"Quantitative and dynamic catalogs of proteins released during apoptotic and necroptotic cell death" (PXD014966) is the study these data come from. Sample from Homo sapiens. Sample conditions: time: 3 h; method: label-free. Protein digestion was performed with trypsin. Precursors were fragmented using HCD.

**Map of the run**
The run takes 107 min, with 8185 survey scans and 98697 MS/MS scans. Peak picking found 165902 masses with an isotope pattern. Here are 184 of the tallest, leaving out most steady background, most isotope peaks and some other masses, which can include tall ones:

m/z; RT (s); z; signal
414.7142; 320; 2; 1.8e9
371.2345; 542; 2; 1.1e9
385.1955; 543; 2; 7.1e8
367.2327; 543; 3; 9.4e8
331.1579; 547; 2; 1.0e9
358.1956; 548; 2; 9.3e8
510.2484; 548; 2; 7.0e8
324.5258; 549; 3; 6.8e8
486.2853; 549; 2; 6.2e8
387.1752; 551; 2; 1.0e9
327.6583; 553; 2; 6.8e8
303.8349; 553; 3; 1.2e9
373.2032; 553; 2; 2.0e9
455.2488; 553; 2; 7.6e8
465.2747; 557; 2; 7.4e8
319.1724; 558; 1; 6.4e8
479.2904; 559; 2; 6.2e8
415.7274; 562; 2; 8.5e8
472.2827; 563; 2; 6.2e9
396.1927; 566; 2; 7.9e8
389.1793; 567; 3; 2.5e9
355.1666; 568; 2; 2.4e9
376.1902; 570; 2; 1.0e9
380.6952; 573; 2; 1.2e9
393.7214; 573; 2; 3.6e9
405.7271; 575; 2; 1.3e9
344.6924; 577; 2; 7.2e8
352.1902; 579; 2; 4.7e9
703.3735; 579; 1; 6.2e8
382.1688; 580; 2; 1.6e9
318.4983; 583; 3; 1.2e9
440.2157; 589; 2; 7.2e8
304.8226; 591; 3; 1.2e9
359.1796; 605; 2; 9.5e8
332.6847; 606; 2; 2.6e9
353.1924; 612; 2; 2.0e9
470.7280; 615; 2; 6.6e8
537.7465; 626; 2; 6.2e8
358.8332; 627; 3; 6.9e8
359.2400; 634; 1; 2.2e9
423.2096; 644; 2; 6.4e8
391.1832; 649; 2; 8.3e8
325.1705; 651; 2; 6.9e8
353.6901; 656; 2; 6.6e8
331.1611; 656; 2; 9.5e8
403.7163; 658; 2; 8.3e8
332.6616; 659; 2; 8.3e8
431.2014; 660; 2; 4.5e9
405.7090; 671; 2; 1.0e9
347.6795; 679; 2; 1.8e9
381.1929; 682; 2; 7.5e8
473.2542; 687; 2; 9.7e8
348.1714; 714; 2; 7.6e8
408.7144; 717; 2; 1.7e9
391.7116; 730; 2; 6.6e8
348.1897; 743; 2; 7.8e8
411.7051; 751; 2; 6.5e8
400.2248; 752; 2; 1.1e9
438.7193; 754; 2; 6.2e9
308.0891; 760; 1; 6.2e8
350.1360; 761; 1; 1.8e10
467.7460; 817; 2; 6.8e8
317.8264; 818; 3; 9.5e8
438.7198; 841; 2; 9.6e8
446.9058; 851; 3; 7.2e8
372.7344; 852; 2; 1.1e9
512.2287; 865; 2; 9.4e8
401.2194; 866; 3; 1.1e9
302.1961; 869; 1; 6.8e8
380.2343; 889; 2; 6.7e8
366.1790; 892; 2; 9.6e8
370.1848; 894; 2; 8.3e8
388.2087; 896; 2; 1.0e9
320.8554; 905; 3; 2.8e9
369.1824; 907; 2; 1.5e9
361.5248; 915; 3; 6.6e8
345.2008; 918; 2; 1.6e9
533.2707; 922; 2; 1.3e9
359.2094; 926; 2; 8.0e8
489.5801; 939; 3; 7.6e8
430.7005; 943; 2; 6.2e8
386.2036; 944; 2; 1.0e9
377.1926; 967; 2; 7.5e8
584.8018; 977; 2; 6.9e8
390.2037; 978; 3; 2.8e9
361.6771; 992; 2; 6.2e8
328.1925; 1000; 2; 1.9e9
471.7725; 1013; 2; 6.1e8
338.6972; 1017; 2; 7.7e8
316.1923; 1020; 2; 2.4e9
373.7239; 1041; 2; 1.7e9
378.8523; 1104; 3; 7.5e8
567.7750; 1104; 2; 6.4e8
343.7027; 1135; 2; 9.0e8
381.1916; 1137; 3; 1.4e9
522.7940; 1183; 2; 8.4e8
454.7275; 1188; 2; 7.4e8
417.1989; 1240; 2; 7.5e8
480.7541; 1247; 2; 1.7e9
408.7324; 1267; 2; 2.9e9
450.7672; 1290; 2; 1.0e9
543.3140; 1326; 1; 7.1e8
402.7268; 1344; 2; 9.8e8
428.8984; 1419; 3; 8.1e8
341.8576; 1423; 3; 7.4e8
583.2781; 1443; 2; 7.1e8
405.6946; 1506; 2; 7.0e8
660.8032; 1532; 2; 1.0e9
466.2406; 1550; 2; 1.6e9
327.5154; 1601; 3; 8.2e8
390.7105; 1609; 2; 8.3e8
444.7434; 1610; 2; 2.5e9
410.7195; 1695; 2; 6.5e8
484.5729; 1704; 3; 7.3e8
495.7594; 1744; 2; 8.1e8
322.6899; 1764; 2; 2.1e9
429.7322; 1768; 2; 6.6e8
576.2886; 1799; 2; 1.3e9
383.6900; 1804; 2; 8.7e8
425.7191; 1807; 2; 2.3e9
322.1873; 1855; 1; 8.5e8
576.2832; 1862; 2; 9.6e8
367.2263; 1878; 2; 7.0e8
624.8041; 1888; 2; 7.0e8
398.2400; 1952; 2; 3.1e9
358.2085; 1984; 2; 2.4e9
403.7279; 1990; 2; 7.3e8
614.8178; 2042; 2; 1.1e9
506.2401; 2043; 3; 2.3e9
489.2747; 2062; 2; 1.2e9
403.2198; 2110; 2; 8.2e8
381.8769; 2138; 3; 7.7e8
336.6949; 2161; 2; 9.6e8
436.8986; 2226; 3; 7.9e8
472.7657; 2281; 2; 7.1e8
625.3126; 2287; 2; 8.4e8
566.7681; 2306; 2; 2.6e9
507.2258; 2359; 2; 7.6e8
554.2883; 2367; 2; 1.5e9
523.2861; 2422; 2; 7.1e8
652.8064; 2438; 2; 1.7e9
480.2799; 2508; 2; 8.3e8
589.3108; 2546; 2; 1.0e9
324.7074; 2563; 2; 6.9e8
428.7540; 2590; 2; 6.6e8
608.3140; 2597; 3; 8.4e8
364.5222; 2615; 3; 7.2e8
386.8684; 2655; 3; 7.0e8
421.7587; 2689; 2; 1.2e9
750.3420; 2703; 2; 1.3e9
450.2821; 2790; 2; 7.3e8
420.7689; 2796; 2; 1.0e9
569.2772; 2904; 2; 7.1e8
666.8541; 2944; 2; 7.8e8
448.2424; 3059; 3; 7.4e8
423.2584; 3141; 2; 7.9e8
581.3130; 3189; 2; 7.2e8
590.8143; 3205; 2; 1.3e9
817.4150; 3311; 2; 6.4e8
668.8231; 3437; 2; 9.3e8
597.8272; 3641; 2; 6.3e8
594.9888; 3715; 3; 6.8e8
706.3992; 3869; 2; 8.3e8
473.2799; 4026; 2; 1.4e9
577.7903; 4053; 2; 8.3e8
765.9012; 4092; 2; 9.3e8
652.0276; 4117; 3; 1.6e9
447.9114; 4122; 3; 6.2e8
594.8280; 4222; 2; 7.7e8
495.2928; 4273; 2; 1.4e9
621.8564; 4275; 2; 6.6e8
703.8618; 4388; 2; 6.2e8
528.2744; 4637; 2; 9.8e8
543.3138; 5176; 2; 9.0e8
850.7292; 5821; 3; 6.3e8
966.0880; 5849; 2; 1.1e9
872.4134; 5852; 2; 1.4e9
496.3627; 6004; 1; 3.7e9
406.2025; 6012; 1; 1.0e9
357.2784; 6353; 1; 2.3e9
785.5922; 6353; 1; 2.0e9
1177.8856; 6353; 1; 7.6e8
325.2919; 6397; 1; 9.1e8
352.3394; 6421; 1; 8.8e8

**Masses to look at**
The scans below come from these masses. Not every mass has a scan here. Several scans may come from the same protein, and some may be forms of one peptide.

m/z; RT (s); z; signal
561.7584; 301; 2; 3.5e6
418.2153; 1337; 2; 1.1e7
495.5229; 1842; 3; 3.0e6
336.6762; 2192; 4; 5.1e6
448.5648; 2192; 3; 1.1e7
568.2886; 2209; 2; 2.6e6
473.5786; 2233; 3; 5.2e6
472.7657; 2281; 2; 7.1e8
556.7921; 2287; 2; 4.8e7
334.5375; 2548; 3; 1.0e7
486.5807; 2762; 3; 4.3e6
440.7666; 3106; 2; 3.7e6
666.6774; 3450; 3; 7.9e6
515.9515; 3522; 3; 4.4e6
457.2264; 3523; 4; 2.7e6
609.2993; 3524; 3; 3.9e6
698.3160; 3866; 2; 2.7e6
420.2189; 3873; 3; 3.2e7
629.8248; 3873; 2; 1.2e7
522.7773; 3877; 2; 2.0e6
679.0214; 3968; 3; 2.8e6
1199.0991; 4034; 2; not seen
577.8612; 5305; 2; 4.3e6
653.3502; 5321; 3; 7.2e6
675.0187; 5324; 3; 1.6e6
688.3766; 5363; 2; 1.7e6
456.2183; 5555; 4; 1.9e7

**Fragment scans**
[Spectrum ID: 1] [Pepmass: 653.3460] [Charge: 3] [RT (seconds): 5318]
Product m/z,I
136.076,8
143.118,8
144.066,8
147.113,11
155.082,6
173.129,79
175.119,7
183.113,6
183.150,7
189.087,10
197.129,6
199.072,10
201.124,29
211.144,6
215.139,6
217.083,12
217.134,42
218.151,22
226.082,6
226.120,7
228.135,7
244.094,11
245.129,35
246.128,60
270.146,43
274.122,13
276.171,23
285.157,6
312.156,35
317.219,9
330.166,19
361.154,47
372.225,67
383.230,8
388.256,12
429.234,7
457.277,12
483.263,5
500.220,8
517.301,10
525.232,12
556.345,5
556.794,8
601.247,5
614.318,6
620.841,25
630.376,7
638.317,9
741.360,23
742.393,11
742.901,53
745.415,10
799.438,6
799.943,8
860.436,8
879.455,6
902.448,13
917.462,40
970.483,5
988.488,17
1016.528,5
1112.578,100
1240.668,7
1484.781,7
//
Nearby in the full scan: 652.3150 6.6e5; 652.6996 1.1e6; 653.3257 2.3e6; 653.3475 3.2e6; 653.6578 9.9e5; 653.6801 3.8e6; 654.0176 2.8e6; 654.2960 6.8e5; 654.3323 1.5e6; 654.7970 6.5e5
Peptide: SLC[Carbamidomethyl]IPFKPLC[Carbamidomethyl]ELQPGAK
Confidence: 99%
Labelled peaks: {"147.113": "y1", "155.082": "internal PG", "173.129": "a2", "183.113": "b2-H2O", "183.150": "internal IP-CO", "201.124": "b2", "211.144": "internal IP", "217.134": "internal PF-CO", "218.151": "y2", "226.120": "internal QP", "245.129": "internal PF", "246.128": "internal LC[Carbamidomethyl]-CO", "274.122": "internal LC[Carbamidomethyl]", "276.171": "internal FK", "361.154": "b3", "372.225": "y4", "483.263": "y5-NH3", "500.220": "internal PLC[Carbamidomethyl]E", "556.794": "y10++", "620.841": "y11++", "741.360": "internal PLC[Carbamidomethyl]ELQ", "742.901": "y13++", "799.438": "y14++", "799.943": "y14++ M+1", "879.455": "y15++", "902.448": "y8", "1112.578": "y10", "1240.668": "y11", "1484.781": "y13"}
Probable co-eluting peptide: DTLVQGLNEAGDDLEAVAK, 3+, precursor 653.33. Ions: b2 217.083, y3 317.219, b3 330.166, y4 388.256, b4 429.234, y5 517.301, b6 614.318, y7 745.415, y8 860.436, y9 917.462, b9 970.483

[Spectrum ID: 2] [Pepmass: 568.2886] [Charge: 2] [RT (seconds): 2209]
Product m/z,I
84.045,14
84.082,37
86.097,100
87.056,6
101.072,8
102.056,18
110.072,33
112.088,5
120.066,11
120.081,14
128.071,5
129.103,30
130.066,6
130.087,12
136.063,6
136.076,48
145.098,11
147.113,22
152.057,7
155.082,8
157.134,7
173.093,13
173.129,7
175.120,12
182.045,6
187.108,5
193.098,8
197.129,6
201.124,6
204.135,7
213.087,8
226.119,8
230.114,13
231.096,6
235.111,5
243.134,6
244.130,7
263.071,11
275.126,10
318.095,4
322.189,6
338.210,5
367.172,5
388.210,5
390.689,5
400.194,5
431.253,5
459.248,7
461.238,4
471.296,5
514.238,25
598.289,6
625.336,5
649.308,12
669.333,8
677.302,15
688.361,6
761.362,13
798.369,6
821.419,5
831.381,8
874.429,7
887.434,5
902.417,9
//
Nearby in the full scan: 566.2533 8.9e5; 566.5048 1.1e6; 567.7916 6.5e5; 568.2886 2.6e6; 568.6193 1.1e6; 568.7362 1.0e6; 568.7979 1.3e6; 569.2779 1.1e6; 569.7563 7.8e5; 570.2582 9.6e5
Peptide: [Gln->pyro-Glu]-QLIEAHEQGK
Confidence: 99%
Labelled peaks: {"84.045": "a1", "84.082": "imm(K-NH3)", "86.097": "imm(L/I)", "101.072": "imm(Q)", "102.056": "imm(E)", "110.072": "imm(H)", "129.103": "y1-H2O", "130.087": "y1-NH3", "147.113": "y1", "187.108": "y2-NH3", "197.129": "a2", "204.135": "y2", "338.210": "b3", "390.689": "y7-H2O++", "461.238": "y4", "598.289": "y5", "669.333": "y6", "798.369": "y7"}

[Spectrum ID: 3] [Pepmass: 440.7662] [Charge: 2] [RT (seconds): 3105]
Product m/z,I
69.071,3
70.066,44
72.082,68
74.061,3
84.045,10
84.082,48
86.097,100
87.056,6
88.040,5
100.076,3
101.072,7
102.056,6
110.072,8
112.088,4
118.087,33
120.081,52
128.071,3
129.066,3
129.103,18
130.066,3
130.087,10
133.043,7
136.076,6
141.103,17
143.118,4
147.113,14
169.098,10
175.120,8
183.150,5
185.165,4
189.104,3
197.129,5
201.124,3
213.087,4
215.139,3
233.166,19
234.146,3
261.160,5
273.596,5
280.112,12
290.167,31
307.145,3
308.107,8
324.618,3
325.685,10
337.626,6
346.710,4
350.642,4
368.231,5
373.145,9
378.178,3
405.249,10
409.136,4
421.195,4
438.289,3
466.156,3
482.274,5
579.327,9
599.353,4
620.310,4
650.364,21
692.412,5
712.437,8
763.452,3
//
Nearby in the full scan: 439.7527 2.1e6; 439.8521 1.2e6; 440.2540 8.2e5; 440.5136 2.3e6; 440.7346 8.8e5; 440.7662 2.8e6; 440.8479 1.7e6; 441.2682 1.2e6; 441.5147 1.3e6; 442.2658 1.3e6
Peptide: APIRPDIV
Confidence: 98%
Labelled peaks: {"70.066": "imm(P)", "72.082": "imm(V)", "86.097": "imm(L/I)", "88.040": "imm(D)", "100.076": "y1-H2O", "112.088": "imm(R-NH3)", "118.087": "y1", "141.103": "a2", "169.098": "b2", "213.087": "internal PD", "325.685": "b6++", "405.249": "y7++", "438.289": "b4", "482.274": "internal IRPD", "579.327": "internal PIRPD", "599.353": "y5", "650.364": "b6", "692.412": "internal PIRPDI", "712.437": "y6", "763.452": "b7"}

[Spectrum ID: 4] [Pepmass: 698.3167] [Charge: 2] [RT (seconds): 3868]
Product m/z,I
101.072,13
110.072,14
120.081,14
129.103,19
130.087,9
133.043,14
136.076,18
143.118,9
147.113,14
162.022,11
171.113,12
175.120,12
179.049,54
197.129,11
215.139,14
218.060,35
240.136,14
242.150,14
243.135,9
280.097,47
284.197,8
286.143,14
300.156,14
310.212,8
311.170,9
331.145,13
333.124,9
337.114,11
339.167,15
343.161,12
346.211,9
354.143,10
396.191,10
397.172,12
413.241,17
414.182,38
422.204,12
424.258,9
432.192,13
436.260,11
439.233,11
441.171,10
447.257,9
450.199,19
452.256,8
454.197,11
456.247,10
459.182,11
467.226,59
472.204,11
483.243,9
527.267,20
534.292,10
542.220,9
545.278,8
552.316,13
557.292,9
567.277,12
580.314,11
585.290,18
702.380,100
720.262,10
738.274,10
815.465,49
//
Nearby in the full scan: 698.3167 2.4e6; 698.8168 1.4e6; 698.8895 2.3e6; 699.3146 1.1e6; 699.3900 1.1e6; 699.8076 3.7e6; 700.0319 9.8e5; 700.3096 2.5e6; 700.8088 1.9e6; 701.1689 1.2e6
Peptide: GC[Carbamidomethyl]ITIIGGGDTATC[Carbamidomethyl]
Confidence: 99%
Labelled peaks: {"133.043": "imm(C(cam))", "179.049": "y1", "218.060": "b2", "280.097": "y2", "284.197": "internal IIG", "331.145": "b3", "333.124": "y3-H2O", "414.182": "b4-H2O", "432.192": "b4", "527.267": "b5-H2O", "545.278": "b5", "720.262": "y8-H2O", "738.274": "y8"}

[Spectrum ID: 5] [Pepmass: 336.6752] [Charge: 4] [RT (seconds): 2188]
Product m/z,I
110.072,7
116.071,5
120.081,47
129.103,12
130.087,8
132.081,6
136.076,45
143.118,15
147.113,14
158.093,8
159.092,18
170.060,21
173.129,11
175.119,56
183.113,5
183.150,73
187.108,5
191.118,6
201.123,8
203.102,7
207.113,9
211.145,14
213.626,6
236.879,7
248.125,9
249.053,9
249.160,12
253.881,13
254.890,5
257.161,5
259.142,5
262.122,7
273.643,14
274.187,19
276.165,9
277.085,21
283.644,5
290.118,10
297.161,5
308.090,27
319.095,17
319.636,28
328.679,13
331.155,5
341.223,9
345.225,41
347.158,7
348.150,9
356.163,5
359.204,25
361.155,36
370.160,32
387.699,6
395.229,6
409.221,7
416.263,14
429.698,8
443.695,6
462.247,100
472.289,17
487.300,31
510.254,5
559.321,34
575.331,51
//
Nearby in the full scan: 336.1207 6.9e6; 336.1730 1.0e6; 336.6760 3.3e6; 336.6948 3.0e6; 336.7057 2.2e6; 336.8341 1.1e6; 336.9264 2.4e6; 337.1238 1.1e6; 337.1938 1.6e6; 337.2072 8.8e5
Peptide: NRDHDTFLAVR
Confidence: 99%
Labelled peaks: {"110.072": "imm(H)", "120.081": "imm(F)", "158.093": "y1-NH3", "175.119": "y1", "257.161": "y2-NH3", "262.122": "b4++", "274.187": "y2", "319.636": "b5++", "345.225": "y3", "361.155": "b6-H2O++", "370.160": "b6++", "443.695": "b7++"}

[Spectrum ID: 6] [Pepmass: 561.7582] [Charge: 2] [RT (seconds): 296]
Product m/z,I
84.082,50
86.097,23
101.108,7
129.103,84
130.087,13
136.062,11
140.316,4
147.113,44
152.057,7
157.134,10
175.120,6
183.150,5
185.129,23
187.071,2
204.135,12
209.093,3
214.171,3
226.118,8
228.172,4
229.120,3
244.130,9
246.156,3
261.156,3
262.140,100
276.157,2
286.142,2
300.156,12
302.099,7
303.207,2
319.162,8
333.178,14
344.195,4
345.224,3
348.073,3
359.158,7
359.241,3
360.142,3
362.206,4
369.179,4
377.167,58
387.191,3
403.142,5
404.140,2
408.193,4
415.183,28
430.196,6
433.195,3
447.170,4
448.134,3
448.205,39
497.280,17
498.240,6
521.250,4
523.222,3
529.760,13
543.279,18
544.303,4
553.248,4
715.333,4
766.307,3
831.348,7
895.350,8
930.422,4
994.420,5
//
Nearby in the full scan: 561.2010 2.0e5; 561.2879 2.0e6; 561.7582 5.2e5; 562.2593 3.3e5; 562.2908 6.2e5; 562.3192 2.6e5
Peptide: KVENEDM[Oxidation]NK
Confidence: 90%
Labelled peaks: {"84.082": "imm(K-NH3)", "101.108": "a1", "129.103": "y1-H2O", "130.087": "y1-NH3", "147.113": "y1", "228.172": "b2", "244.130": "y2-NH3", "261.156": "y2", "344.195": "y3-CH4SO", "408.193": "y3", "523.222": "y4", "529.760": "precursor-CH4SO++", "553.248": "precursor-NH3++", "715.333": "b6", "766.307": "y6", "831.348": "y7-CH4SO", "895.350": "y7", "930.422": "y8-CH4SO", "994.420": "y8"}

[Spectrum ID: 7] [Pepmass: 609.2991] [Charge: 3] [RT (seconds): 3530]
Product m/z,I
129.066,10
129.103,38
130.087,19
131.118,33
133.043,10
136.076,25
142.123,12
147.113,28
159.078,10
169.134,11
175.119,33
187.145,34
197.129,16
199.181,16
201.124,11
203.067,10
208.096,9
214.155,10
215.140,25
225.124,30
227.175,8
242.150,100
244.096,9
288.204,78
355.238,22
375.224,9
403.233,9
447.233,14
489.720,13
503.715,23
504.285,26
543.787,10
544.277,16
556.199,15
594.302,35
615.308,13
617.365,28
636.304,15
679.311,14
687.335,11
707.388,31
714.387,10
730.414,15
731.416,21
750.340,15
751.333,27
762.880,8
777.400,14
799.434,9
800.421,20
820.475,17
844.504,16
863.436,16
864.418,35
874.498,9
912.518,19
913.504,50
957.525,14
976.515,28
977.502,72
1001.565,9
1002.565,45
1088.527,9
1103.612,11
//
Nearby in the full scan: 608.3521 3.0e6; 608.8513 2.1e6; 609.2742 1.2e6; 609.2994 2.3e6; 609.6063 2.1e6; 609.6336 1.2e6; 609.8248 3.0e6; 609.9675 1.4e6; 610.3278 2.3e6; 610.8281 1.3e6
Peptide: SDVEDHSVHLLFSANR
Confidence: 90%
Labelled peaks: {"175.119": "y1", "203.067": "b2", "447.233": "y4", "503.715": "b9++", "594.302": "y5", "707.388": "y6", "762.880": "y13++", "820.475": "y7", "957.525": "y8"}

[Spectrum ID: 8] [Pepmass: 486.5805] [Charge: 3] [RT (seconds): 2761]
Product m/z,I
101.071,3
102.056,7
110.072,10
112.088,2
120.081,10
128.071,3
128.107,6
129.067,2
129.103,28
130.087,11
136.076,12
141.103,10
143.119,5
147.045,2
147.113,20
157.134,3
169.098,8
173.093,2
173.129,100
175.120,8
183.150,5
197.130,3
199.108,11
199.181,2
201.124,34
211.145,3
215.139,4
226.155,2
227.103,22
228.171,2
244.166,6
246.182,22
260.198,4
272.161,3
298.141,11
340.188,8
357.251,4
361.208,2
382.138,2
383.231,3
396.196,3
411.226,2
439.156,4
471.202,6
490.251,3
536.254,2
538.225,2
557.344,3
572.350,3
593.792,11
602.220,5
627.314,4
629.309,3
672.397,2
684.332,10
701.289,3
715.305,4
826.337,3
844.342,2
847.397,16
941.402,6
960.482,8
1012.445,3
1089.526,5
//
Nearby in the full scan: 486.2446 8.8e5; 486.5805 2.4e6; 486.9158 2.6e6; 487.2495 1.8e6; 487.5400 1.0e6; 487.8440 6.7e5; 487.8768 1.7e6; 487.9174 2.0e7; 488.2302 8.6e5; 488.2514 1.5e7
Peptide: SIAPEIYGHEDVK
Confidence: 99%
Labelled peaks: {"102.056": "imm(E)", "110.072": "imm(H)", "129.103": "y1-H2O", "130.087": "y1-NH3", "136.076": "imm(Y)", "141.103": "internal AP-CO", "147.113": "y1", "169.098": "internal AP", "173.129": "a2", "199.108": "internal PE-CO", "201.124": "b2", "227.103": "internal PE", "228.171": "y2-H2O", "244.166": "a3", "246.182": "y2", "272.161": "b3", "298.141": "internal APE", "340.188": "internal PEI", "361.208": "y3", "382.138": "internal HED", "396.196": "y10+++", "411.226": "internal IAPE", "439.156": "internal GHED", "490.251": "y4", "593.792": "y10++", "627.314": "y5", "629.309": "y11++", "684.332": "y6", "847.397": "y7", "960.482": "y8", "1089.526": "y9"}

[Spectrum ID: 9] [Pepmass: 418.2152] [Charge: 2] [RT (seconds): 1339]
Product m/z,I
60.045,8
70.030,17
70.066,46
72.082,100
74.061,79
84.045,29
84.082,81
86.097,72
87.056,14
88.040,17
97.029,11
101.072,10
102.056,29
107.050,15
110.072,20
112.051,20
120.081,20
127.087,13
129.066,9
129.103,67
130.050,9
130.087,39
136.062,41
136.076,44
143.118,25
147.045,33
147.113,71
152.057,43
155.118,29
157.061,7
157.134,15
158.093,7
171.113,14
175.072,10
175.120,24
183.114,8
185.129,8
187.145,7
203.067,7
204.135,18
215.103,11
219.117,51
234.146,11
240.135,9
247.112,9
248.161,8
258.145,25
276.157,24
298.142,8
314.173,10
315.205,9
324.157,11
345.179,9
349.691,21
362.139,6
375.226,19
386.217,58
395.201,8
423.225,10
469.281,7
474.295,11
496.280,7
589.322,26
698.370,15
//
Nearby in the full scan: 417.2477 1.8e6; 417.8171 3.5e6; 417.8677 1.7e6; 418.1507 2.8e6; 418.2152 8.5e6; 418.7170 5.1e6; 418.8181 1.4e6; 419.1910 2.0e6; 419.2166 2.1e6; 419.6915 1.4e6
Peptide: M[Oxidation]VDVVEK
Confidence: 99%
Labelled peaks: {"72.082": "imm(V)", "84.045": "imm(E-H2O)", "84.082": "imm(K-NH3)", "88.040": "imm(D)", "102.056": "imm(E)", "129.103": "y1-H2O", "130.087": "y1-NH3", "147.113": "y1", "183.114": "b2-CH4SO", "219.117": "a2", "247.112": "b2", "258.145": "y2-H2O", "276.157": "y2", "298.142": "b3-CH4SO", "314.173": "internal VDV", "362.139": "b3", "375.226": "y3", "386.217": "precursor-CH4SO++", "474.295": "y4", "496.280": "b5-CH4SO", "589.322": "y5"}

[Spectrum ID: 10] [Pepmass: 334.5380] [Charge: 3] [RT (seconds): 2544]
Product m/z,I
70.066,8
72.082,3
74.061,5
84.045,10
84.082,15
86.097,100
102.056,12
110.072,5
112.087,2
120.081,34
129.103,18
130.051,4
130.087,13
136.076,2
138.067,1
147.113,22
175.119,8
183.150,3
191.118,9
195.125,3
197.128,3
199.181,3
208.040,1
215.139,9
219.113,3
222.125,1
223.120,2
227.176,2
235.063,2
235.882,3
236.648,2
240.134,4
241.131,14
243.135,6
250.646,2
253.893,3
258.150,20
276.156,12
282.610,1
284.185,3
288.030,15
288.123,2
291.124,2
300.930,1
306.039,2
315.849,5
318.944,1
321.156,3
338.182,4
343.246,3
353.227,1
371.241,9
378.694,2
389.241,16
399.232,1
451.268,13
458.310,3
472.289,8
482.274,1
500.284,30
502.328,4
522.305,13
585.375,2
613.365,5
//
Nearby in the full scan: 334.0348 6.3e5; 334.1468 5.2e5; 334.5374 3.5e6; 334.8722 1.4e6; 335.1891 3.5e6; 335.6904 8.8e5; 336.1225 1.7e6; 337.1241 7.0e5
Peptide: TRLEILEK
Confidence: 75%
Labelled peaks: {"74.061": "y1++", "84.045": "imm(E-H2O)", "84.082": "imm(K-NH3)", "86.097": "imm(L/I)", "102.056": "imm(E)", "112.087": "imm(R-NH3)", "129.103": "y1-H2O", "130.087": "y1-NH3", "147.113": "y1", "195.125": "y3++", "199.181": "internal IL-CO", "215.139": "internal LE-CO", "227.176": "internal IL", "241.131": "b2-NH3", "243.135": "internal LE", "250.646": "b4++", "258.150": "y2-H2O", "276.156": "y2", "343.246": "a3", "353.227": "b3-H2O", "371.241": "b3", "389.241": "y3", "472.289": "a4", "482.274": "b4-H2O", "500.284": "b4", "502.328": "y4", "585.375": "a5", "613.365": "b5"}

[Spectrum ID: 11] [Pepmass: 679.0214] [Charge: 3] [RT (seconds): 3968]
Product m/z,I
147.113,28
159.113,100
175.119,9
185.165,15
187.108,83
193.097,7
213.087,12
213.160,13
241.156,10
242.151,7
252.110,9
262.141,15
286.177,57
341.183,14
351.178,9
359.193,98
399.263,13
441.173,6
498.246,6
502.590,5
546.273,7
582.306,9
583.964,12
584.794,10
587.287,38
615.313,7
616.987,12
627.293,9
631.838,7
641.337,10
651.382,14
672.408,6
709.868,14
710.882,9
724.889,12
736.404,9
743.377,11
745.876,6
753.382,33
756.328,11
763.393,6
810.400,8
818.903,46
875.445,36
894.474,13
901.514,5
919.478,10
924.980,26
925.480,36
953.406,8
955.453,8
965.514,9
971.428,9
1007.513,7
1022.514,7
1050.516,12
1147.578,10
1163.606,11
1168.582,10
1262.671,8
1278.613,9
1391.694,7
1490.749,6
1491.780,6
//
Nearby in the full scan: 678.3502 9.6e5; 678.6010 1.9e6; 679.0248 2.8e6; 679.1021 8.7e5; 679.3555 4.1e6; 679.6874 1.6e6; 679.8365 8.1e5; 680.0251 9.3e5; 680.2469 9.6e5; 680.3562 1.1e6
Peptide: SVVLMSHLGRPDGVPMPDK
Confidence: 99%
Labelled peaks: {"147.113": "y1", "159.113": "a2", "185.165": "internal VL-CO", "187.108": "b2", "213.087": "internal PD", "213.160": "internal VL", "262.141": "y2", "286.177": "b3", "341.183": "y3-H2O", "359.193": "y3", "399.263": "b4", "583.964": "y16+++", "584.794": "y11++", "587.287": "y5", "616.987": "y17+++", "641.337": "y12++", "709.868": "y13++", "724.889": "b14++", "743.377": "y7", "753.382": "y14++", "818.903": "y15++", "875.445": "y16++", "924.980": "y17++", "925.480": "y17++ M+1", "955.453": "y9", "965.514": "y18-H2O++", "1168.582": "y11"}

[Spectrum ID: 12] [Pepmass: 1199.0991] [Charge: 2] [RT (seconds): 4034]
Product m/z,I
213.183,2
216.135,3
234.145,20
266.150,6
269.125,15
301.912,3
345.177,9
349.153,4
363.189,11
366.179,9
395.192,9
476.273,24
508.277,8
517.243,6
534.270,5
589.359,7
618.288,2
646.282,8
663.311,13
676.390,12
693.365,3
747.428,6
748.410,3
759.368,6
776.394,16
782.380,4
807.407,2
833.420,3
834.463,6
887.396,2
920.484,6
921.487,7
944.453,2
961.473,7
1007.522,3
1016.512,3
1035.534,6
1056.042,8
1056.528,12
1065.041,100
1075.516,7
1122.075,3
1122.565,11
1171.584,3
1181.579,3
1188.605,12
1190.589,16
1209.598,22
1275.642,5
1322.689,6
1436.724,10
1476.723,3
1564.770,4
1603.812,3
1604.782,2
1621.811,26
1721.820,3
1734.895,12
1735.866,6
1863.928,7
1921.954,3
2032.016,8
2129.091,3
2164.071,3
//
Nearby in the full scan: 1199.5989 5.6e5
Peptide: PGNPPAEIGQNISSNSSASILESK
Confidence: 99%
Labelled peaks: {"216.135": "y2-H2O", "234.145": "y2", "266.150": "internal PPA", "269.125": "b3", "345.177": "y3-H2O", "349.153": "b4-NH3", "363.189": "y3", "366.179": "b4", "395.192": "internal PPAE", "476.273": "y4", "508.277": "internal PPAEI", "517.243": "b6-NH3", "534.270": "b6", "589.359": "y5", "646.282": "b7-NH3", "663.311": "b7", "676.390": "y6", "747.428": "y7", "759.368": "b8-NH3", "776.394": "b8", "833.420": "b9", "834.463": "y8", "921.487": "y9", "944.453": "b10-NH3", "961.473": "b10", "1007.522": "y20-H2O++", "1016.512": "y20++", "1035.534": "y10", "1056.042": "y21-H2O++", "1056.528": "y21-NH3++", "1065.041": "y21++", "1075.516": "b11", "1122.075": "y22++", "1122.565": "y11", "1171.584": "b12-NH3", "1188.605": "b12", "1190.589": "precursor-NH3++", "1209.598": "y12", "1275.642": "b13", "1322.689": "y13", "1436.724": "y14", "1476.723": "b15", "1564.770": "y15", "1603.812": "y16-H2O", "1604.782": "y16-NH3", "1621.811": "y16", "1721.820": "b18", "1734.895": "y17", "1863.928": "y18", "1921.954": "b20", "2032.016": "y20", "2129.091": "y21", "2164.071": "b22"}

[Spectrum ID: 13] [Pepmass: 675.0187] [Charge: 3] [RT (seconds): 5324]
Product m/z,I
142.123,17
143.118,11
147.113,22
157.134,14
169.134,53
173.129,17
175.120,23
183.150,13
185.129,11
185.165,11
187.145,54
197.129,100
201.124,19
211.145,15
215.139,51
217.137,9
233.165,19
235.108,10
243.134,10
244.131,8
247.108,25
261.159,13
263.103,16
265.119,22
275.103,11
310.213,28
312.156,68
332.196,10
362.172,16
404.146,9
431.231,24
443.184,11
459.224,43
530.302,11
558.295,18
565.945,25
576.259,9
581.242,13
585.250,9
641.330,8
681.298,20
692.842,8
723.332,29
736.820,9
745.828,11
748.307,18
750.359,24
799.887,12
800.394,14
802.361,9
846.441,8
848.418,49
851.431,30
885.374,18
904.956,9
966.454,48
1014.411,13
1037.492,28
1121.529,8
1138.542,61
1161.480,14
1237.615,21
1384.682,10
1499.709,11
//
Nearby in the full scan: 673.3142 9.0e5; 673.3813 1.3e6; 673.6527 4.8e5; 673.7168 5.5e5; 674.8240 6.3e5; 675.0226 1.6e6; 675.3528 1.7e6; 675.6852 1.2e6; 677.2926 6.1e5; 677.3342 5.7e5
Peptide: ITLPVDFVTADKFDENAK
Confidence: 98%
Labelled peaks: {"147.113": "y1", "183.150": "internal LP-CO", "187.145": "a2", "197.129": "b2-H2O", "201.124": "y2-NH3", "211.145": "internal LP", "215.139": "b2", "235.108": "internal DF-CO", "244.131": "internal DK", "263.103": "internal DF", "310.213": "b3-H2O", "312.156": "internal PVD", "332.196": "y3", "362.172": "y6++", "459.224": "internal PVDF", "558.295": "internal PVDFV", "565.945": "y15+++", "576.259": "y5", "692.842": "y12++", "723.332": "y6", "750.359": "y13++", "799.887": "y14++", "800.394": "y14++ M+1", "846.441": "b15++", "848.418": "y15++", "851.431": "y7", "904.956": "y16++", "966.454": "y8", "1037.492": "y9", "1121.529": "y10-NH3", "1138.542": "y10", "1237.615": "y11", "1384.682": "y12", "1499.709": "y13"}

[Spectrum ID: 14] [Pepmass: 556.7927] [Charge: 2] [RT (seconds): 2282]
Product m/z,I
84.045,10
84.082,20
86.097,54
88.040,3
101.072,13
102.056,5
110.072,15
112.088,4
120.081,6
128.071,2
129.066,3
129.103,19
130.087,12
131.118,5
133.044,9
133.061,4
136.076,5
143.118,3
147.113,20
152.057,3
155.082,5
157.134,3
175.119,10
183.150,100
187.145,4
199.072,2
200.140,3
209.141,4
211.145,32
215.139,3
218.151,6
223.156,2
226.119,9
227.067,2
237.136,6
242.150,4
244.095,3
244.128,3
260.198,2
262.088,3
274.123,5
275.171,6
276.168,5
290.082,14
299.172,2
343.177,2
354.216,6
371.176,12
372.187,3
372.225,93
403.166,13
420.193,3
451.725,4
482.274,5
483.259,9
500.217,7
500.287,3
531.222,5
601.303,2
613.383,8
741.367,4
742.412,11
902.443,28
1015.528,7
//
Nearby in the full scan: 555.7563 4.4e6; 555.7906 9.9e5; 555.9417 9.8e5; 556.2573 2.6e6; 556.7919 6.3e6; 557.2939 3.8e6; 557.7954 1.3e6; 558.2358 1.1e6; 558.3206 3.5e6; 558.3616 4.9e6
Compared with scan 1, the neutral mass is about 845.45 Da lighter. The peaks in common include that scan's y1, y2, y4 and y8.
Peptide: PLC[Carbamidomethyl]ELQPGAK
Confidence: 99%
Labelled peaks: {"84.045": "imm(E-H2O)", "84.082": "imm(K-NH3)", "86.097": "imm(L/I)", "101.072": "imm(Q)", "102.056": "imm(E)", "129.066": "internal GA", "129.103": "y1-H2O", "130.087": "y1-NH3", "133.044": "imm(C(cam))", "147.113": "y1", "155.082": "internal PG", "183.150": "a2", "200.140": "y2-H2O", "211.145": "b2", "218.151": "y2", "226.119": "internal QP", "242.150": "internal LQ", "262.088": "internal C[Carbamidomethyl]E-CO", "274.123": "internal LC[Carbamidomethyl]", "275.171": "y3", "290.082": "internal C[Carbamidomethyl]E", "343.177": "a3", "354.216": "y4-H2O", "371.176": "b3", "372.225": "y4", "403.166": "internal LC[Carbamidomethyl]E", "451.725": "y8++", "483.259": "y5-NH3", "500.217": "b4", "500.287": "y5", "531.222": "internal C[Carbamidomethyl]ELQ", "741.367": "b6", "742.412": "y7", "902.443": "y8", "1015.528": "y9"}

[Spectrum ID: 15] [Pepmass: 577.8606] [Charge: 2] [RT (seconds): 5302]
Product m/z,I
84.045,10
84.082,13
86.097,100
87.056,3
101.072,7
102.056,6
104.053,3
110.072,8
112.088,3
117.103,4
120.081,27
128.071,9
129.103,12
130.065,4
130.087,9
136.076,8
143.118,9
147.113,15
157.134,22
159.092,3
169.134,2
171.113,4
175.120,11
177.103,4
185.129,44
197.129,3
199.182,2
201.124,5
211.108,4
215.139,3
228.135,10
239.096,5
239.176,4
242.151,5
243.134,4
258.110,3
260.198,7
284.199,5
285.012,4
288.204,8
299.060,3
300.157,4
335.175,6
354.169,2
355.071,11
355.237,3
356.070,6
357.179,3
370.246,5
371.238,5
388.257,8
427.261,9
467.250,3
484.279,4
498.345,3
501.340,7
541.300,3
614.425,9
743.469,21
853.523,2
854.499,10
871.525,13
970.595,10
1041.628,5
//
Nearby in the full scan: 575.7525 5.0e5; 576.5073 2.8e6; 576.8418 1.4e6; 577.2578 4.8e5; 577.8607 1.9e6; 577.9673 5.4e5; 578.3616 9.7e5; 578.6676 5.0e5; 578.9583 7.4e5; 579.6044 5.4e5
Peptide: IAVQELLQLK
Confidence: 99%
Labelled peaks: {"84.045": "imm(E-H2O)", "84.082": "imm(K-NH3)", "86.097": "imm(L/I)", "101.072": "imm(Q)", "102.056": "imm(E)", "129.103": "y1-H2O", "130.087": "y1-NH3", "143.118": "internal AV-CO", "147.113": "y1", "157.134": "a2", "171.113": "internal AV", "185.129": "b2", "215.139": "internal EL-CO", "228.135": "internal VQ", "242.151": "internal LQ", "243.134": "internal EL", "258.110": "internal QE", "260.198": "y2", "284.199": "b3", "355.237": "internal LLQ", "357.179": "internal VQE", "370.246": "y3-H2O", "388.257": "y3", "427.261": "y7-H2O++", "484.279": "internal QELL", "501.340": "y4", "541.300": "b5", "614.425": "y5", "743.469": "y6", "853.523": "y7-H2O", "854.499": "y7-NH3", "871.525": "y7", "970.595": "y8", "1041.628": "y9"}

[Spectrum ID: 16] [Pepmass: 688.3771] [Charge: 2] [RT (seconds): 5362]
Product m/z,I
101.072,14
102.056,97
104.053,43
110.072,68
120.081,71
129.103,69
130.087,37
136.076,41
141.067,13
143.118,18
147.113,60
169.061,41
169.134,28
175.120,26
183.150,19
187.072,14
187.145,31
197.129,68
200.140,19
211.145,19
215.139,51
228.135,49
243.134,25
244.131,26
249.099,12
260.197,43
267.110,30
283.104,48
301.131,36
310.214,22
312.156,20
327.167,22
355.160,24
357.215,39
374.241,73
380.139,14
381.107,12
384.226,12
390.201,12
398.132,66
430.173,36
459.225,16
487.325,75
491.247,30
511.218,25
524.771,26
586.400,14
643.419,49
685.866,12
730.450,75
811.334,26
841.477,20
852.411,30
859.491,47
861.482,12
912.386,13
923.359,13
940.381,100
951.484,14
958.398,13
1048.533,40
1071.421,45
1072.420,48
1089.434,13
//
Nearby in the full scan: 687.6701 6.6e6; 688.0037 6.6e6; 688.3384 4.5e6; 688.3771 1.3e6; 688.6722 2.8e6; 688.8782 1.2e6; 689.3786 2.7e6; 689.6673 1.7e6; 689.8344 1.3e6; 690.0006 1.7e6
Relative to scan 13, this peptide measures about 647.29 Da lighter. Recurring here: that scan's b2 and y1. Moved by the same mass, divided by the ion's charge: that scan's y9 to 390.201 (y3 here), y10 to 491.247 (y4 here), y13 to 852.411 (y7 here), y15++ to 524.771 (y9++ here).
Peptide: ITLPVDFVTAD[Carbamidomethyl]K
Confidence: 70%
Labelled peaks: {"120.081": "imm(F)", "129.103": "y1-H2O", "130.087": "y1-NH3", "147.113": "y1", "187.145": "a2", "197.129": "b2-H2O", "215.139": "b2", "310.214": "b3-H2O", "312.156": "internal PVD", "390.201": "y3", "459.225": "internal PVDF", "491.247": "y4", "524.771": "y9++", "852.411": "y7", "951.484": "y8", "1048.533": "y9"}

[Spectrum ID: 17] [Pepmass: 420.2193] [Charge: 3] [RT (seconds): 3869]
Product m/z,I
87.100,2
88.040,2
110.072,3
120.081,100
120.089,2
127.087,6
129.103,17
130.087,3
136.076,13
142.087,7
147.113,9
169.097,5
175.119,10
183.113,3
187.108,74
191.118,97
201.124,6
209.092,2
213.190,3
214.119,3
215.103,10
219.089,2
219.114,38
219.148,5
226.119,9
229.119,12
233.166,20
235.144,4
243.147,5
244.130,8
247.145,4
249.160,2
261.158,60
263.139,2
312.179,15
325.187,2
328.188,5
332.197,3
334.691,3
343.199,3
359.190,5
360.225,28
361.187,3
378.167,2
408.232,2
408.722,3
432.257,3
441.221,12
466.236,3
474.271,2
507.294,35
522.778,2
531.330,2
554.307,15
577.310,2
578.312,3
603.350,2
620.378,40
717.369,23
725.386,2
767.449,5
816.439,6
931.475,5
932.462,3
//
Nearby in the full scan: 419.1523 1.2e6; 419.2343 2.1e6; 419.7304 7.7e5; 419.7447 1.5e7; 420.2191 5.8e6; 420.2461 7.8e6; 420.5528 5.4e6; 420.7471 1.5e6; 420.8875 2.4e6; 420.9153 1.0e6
Peptide: DVLDVYIEHR
Confidence: 99%
Labelled peaks: {"88.040": "a1", "110.072": "imm(H)", "136.076": "imm(Y)", "175.119": "y1", "187.108": "a2", "215.103": "b2", "312.179": "y2", "328.188": "b3", "359.190": "y5++", "378.167": "internal DVY", "408.722": "y6++", "441.221": "y3", "466.236": "y7++", "522.778": "y8++", "554.307": "y4", "717.369": "y5", "816.439": "y6", "931.475": "y7"}
Probable co-eluting peptide: AFLFVNK, 2+, precursor 419.74. Ions: y1 147.113, b2 219.114, y2 261.158, b3 332.197, y3 360.225, y4 507.294, y5 620.378, y6 767.449

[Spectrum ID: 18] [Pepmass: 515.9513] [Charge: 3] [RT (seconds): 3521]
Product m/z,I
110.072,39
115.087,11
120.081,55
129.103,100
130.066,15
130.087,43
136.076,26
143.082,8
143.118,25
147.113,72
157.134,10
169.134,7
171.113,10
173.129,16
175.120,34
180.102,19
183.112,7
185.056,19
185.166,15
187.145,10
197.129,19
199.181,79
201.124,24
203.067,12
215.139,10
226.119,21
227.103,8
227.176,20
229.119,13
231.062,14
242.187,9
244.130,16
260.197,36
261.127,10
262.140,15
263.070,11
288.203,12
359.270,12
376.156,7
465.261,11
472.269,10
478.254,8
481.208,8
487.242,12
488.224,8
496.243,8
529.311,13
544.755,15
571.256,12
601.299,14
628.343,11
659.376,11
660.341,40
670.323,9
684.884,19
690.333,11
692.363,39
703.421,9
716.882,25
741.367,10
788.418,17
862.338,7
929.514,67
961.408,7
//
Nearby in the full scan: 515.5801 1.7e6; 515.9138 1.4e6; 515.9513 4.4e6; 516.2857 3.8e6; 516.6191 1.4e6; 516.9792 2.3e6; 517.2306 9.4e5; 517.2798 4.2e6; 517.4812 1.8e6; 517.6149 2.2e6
Peptide: ILM[Oxidation]DKPEMNVVLK
Confidence: 99%
Labelled peaks: {"129.103": "y1-H2O", "130.087": "y1-NH3", "147.113": "y1", "199.181": "a2", "227.176": "b2", "242.187": "y2-H2O", "260.197": "y2", "359.270": "y3", "376.156": "internal LM[Oxidation]D", "465.261": "y8++", "478.254": "y12+++", "529.311": "y9++", "544.755": "b9++", "571.256": "internal PEMNV", "628.343": "y11-CH4SO++", "660.341": "y11++", "670.323": "internal PEMNVV", "684.884": "y12-CH4SO++", "703.421": "y6", "716.882": "y12++", "929.514": "y8"}

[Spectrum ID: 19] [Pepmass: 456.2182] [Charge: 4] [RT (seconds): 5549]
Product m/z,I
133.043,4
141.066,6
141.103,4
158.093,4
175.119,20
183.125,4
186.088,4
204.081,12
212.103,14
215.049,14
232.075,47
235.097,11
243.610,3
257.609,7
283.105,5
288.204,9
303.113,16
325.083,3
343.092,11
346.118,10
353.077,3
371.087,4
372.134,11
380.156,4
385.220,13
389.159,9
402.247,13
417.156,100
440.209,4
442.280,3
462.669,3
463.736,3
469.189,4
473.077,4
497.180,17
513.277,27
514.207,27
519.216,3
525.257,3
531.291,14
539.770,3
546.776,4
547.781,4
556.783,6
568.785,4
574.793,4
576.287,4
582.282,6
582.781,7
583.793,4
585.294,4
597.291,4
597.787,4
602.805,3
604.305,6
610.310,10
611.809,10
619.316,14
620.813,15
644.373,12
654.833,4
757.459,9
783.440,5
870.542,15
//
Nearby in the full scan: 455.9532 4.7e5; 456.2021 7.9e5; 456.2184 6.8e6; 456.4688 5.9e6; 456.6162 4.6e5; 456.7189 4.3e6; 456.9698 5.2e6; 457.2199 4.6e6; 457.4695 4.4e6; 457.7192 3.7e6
Peptide: no confident match

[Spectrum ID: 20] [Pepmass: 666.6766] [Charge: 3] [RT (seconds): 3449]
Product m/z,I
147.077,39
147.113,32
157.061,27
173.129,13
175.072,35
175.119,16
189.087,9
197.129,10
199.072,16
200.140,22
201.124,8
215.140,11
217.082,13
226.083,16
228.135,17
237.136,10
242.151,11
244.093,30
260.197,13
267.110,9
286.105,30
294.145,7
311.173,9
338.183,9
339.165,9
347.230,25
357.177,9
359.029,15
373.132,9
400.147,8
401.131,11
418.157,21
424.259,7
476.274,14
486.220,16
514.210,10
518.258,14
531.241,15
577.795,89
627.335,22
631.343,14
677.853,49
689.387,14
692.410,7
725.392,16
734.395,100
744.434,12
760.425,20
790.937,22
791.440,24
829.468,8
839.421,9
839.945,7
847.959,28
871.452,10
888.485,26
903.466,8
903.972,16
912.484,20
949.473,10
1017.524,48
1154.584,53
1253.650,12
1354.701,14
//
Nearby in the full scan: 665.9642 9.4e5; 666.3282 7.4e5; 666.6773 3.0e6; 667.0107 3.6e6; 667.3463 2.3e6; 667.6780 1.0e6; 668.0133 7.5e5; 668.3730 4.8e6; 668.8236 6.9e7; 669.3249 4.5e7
Peptide: SSENILTVHEQANVESLK
Confidence: 99%
Labelled peaks: {"147.077": "a2", "147.113": "y1", "157.061": "b2-H2O", "173.129": "internal TV-CO", "175.072": "b2", "189.087": "internal SE-CO", "197.129": "internal LT-H2O", "199.072": "internal SE-H2O", "200.140": "internal NI-CO", "201.124": "internal TV", "215.140": "internal LT", "217.082": "internal SE", "226.083": "internal EN-H2O", "228.135": "internal NI", "237.136": "internal VH", "244.093": "internal EN", "260.197": "y2", "267.110": "internal HE", "286.105": "b3-H2O", "338.183": "internal TVH", "339.165": "internal ENI-H2O", "347.230": "y3", "357.177": "internal ENI", "400.147": "b4-H2O", "401.131": "b4-NH3", "418.157": "b4", "476.274": "y4", "514.210": "b5-NH3", "531.241": "b5", "577.795": "y10++", "627.335": "y11++", "677.853": "y12++", "689.387": "y6", "725.392": "y13-H2O++", "734.395": "y13++", "760.425": "y7", "790.937": "y14++", "791.440": "y14++ M+1", "847.959": "y15++", "871.452": "y8-NH3", "888.485": "y8", "903.466": "y16-H2O++", "903.972": "y16-NH3++", "912.484": "y16++", "1017.524": "y9", "1154.584": "y10", "1253.650": "y11", "1354.701": "y12"}

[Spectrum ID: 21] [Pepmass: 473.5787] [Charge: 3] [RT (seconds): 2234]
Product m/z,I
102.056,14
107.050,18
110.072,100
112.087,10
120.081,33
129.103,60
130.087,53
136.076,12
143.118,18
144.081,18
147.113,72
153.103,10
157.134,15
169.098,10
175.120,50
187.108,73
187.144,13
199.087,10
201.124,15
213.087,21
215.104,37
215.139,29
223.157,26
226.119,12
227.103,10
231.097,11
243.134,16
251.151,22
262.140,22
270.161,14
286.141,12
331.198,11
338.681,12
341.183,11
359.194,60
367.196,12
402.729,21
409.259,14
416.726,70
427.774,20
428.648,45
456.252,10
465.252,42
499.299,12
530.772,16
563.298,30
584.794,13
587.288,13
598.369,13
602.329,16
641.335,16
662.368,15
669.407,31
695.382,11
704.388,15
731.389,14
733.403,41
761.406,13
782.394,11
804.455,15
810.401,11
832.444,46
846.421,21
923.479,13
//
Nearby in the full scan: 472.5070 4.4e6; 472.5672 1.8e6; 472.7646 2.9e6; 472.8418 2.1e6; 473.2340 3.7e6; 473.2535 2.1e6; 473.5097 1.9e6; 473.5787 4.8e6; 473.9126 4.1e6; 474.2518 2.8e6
Compared with scan 11, the neutral mass is about 616.33 Da lighter. Recurring here: that scan's y1, y2, y3, y5, y11++ and y12++. Moved by the same mass, divided by the ion's charge: scan 11's b14++ to 416.726 (b8++ here).
Peptide: HLGRPDGVPMPDK
Confidence: 99%
Labelled peaks: {"110.072": "imm(H)", "112.087": "imm(R-NH3)", "129.103": "y1-H2O", "130.087": "y1-NH3", "147.113": "y1", "223.157": "a2", "251.151": "b2", "262.140": "y2", "338.681": "b6++", "341.183": "y3-H2O", "359.194": "y3", "416.726": "b8++", "456.252": "b9-H2O++", "465.252": "b9++", "530.772": "b10++", "584.794": "y11++", "587.288": "y5", "641.335": "y12++", "804.455": "a8", "832.444": "b8"}

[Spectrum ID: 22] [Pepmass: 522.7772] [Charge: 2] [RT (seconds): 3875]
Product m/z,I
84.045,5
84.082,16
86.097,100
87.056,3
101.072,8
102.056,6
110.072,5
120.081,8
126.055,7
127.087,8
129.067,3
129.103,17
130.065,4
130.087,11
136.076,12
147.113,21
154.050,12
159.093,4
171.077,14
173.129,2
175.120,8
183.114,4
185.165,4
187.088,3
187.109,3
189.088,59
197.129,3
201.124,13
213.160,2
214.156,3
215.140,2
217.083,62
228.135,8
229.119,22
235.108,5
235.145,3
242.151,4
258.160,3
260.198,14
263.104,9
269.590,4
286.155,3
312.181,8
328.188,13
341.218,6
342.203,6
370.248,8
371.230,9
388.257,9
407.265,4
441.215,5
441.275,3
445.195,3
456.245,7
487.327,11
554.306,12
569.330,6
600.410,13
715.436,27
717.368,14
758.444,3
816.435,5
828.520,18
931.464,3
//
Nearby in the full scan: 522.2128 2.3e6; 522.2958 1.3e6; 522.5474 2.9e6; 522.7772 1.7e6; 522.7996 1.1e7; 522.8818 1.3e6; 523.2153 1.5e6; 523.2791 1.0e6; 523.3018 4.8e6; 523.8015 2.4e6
Relative to scan 17, the neutral mass is about 214.10 Da lighter. The peaks in common include that scan's y1, y2, y4, y5, y6 and y7.
Peptide: LDVYIEHR
Confidence: 99%
Labelled peaks: {"84.045": "imm(E-H2O)", "86.097": "imm(L/I)", "102.056": "imm(E)", "110.072": "imm(H)", "136.076": "imm(Y)", "175.120": "y1", "201.124": "a2", "229.119": "b2", "312.181": "y2", "328.188": "b3", "554.306": "y4", "717.368": "y5", "816.435": "y6", "931.464": "y7"}

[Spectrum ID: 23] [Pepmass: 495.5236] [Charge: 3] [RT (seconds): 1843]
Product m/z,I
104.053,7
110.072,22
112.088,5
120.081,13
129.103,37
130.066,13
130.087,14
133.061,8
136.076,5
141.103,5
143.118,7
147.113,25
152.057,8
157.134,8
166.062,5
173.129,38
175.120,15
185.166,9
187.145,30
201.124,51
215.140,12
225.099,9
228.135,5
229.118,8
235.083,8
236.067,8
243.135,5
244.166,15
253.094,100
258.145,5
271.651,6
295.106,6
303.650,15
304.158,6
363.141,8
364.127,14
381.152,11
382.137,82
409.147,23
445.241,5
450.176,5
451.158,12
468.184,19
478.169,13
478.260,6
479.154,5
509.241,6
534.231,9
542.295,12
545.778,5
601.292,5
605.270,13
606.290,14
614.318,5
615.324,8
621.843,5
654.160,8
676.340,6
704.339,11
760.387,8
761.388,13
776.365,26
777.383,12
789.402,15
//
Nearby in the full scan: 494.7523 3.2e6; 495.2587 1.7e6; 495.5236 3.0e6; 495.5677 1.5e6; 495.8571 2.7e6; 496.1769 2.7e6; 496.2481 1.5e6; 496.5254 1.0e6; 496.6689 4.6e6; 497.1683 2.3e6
Peptide: DQDLEPGAPSM[Oxidation]GAK + an iron(III) ion in place of three protons (+52.911 Da) (site open)
Confidence: 40%
Labelled peaks: {"104.053": "imm(M)", "129.103": "y1-H2O", "130.087": "y1-NH3", "147.113": "y1", "201.124": "y2-NH3", "258.145": "y3-NH3", "271.651": "y6-CH4SO++", "303.650": "y6++", "445.241": "y5-CH4SO", "509.241": "y5", "542.295": "y6-CH4SO", "606.290": "y6", "654.160": "b5"}

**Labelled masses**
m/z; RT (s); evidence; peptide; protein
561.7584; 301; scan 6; KVENEDM[Oxidation]NK; SEPTIN2
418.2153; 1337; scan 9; M[Oxidation]VDVVEK; MCM7
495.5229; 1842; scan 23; DQDLEPGAPSM[Oxidation]GAK plus an iron(III) ion in place of three protons (+52.911 Da), site not determined (only a guess); EPRS1, if the peptide is right
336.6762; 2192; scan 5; NRDHDTFLAVR; LMAN2
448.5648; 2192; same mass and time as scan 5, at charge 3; NRDHDTFLAVR; LMAN2
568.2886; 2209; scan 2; [Gln->pyro-Glu]-QLIEAHEQGK; ELP3
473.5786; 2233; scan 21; HLGRPDGVPMPDK; PGK1 (or a close relative)
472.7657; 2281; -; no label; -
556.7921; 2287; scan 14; PLC[Carbamidomethyl]ELQPGAK; EPRS1
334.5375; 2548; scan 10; TRLEILEK (uncertain); -
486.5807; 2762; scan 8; SIAPEIYGHEDVK; MCM7
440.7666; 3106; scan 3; APIRPDIV; RPL4
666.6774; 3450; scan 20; SSENILTVHEQANVESLK; DNTTIP2
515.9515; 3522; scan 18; ILM[Oxidation]DKPEMNVVLK; NPEPPS
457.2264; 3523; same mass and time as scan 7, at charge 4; SDVEDHSVHLLFSANR; DTYMK
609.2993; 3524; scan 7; SDVEDHSVHLLFSANR; DTYMK
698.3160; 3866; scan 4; GC[Carbamidomethyl]ITIIGGGDTATC[Carbamidomethyl]; PGK1
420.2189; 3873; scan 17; DVLDVYIEHR; MCM7
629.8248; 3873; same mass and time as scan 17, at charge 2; DVLDVYIEHR; MCM7
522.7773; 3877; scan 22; LDVYIEHR; MCM7
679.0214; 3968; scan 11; SVVLMSHLGRPDGVPMPDK; PGK1
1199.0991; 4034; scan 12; PGNPPAEIGQNISSNSSASILESK; EPRS1
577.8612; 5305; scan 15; IAVQELLQLK; EPRS1
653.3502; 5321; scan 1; SLC[Carbamidomethyl]IPFKPLC[Carbamidomethyl]ELQPGAK; EPRS1
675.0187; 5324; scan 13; ITLPVDFVTADKFDENAK; PGK1
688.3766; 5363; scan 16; ITLPVDFVTAD[Carbamidomethyl]K (uncertain); PGK1, if the peptide is right
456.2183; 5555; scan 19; no label; -

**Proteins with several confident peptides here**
- Scans 1, 12, 14 and 15: 4 peptides of Bifunctional glutamate/proline--tRNA ligase (EPRS1, P07814). These scans cover residues 801-824, 930-939 and 1478-1494 of its 1512 residues. Scan 23 may belong here too.
- Scans 4, 11, 13 and 21: 4 peptides of Phosphoglycerate kinase 1 (PGK1, P00558). These scans cover residues 57-75, 280-297 and 366-379 of its 417 residues. 1 of the peptides could also come from a close relative. Scan 16 may belong here too.
- Scans 8, 9, 17 and 22: 4 peptides of DNA replication licensing factor MCM7 (MCM7, P33993). These scans cover residues 97-106, 339-351 and 621-627 of its 719 residues.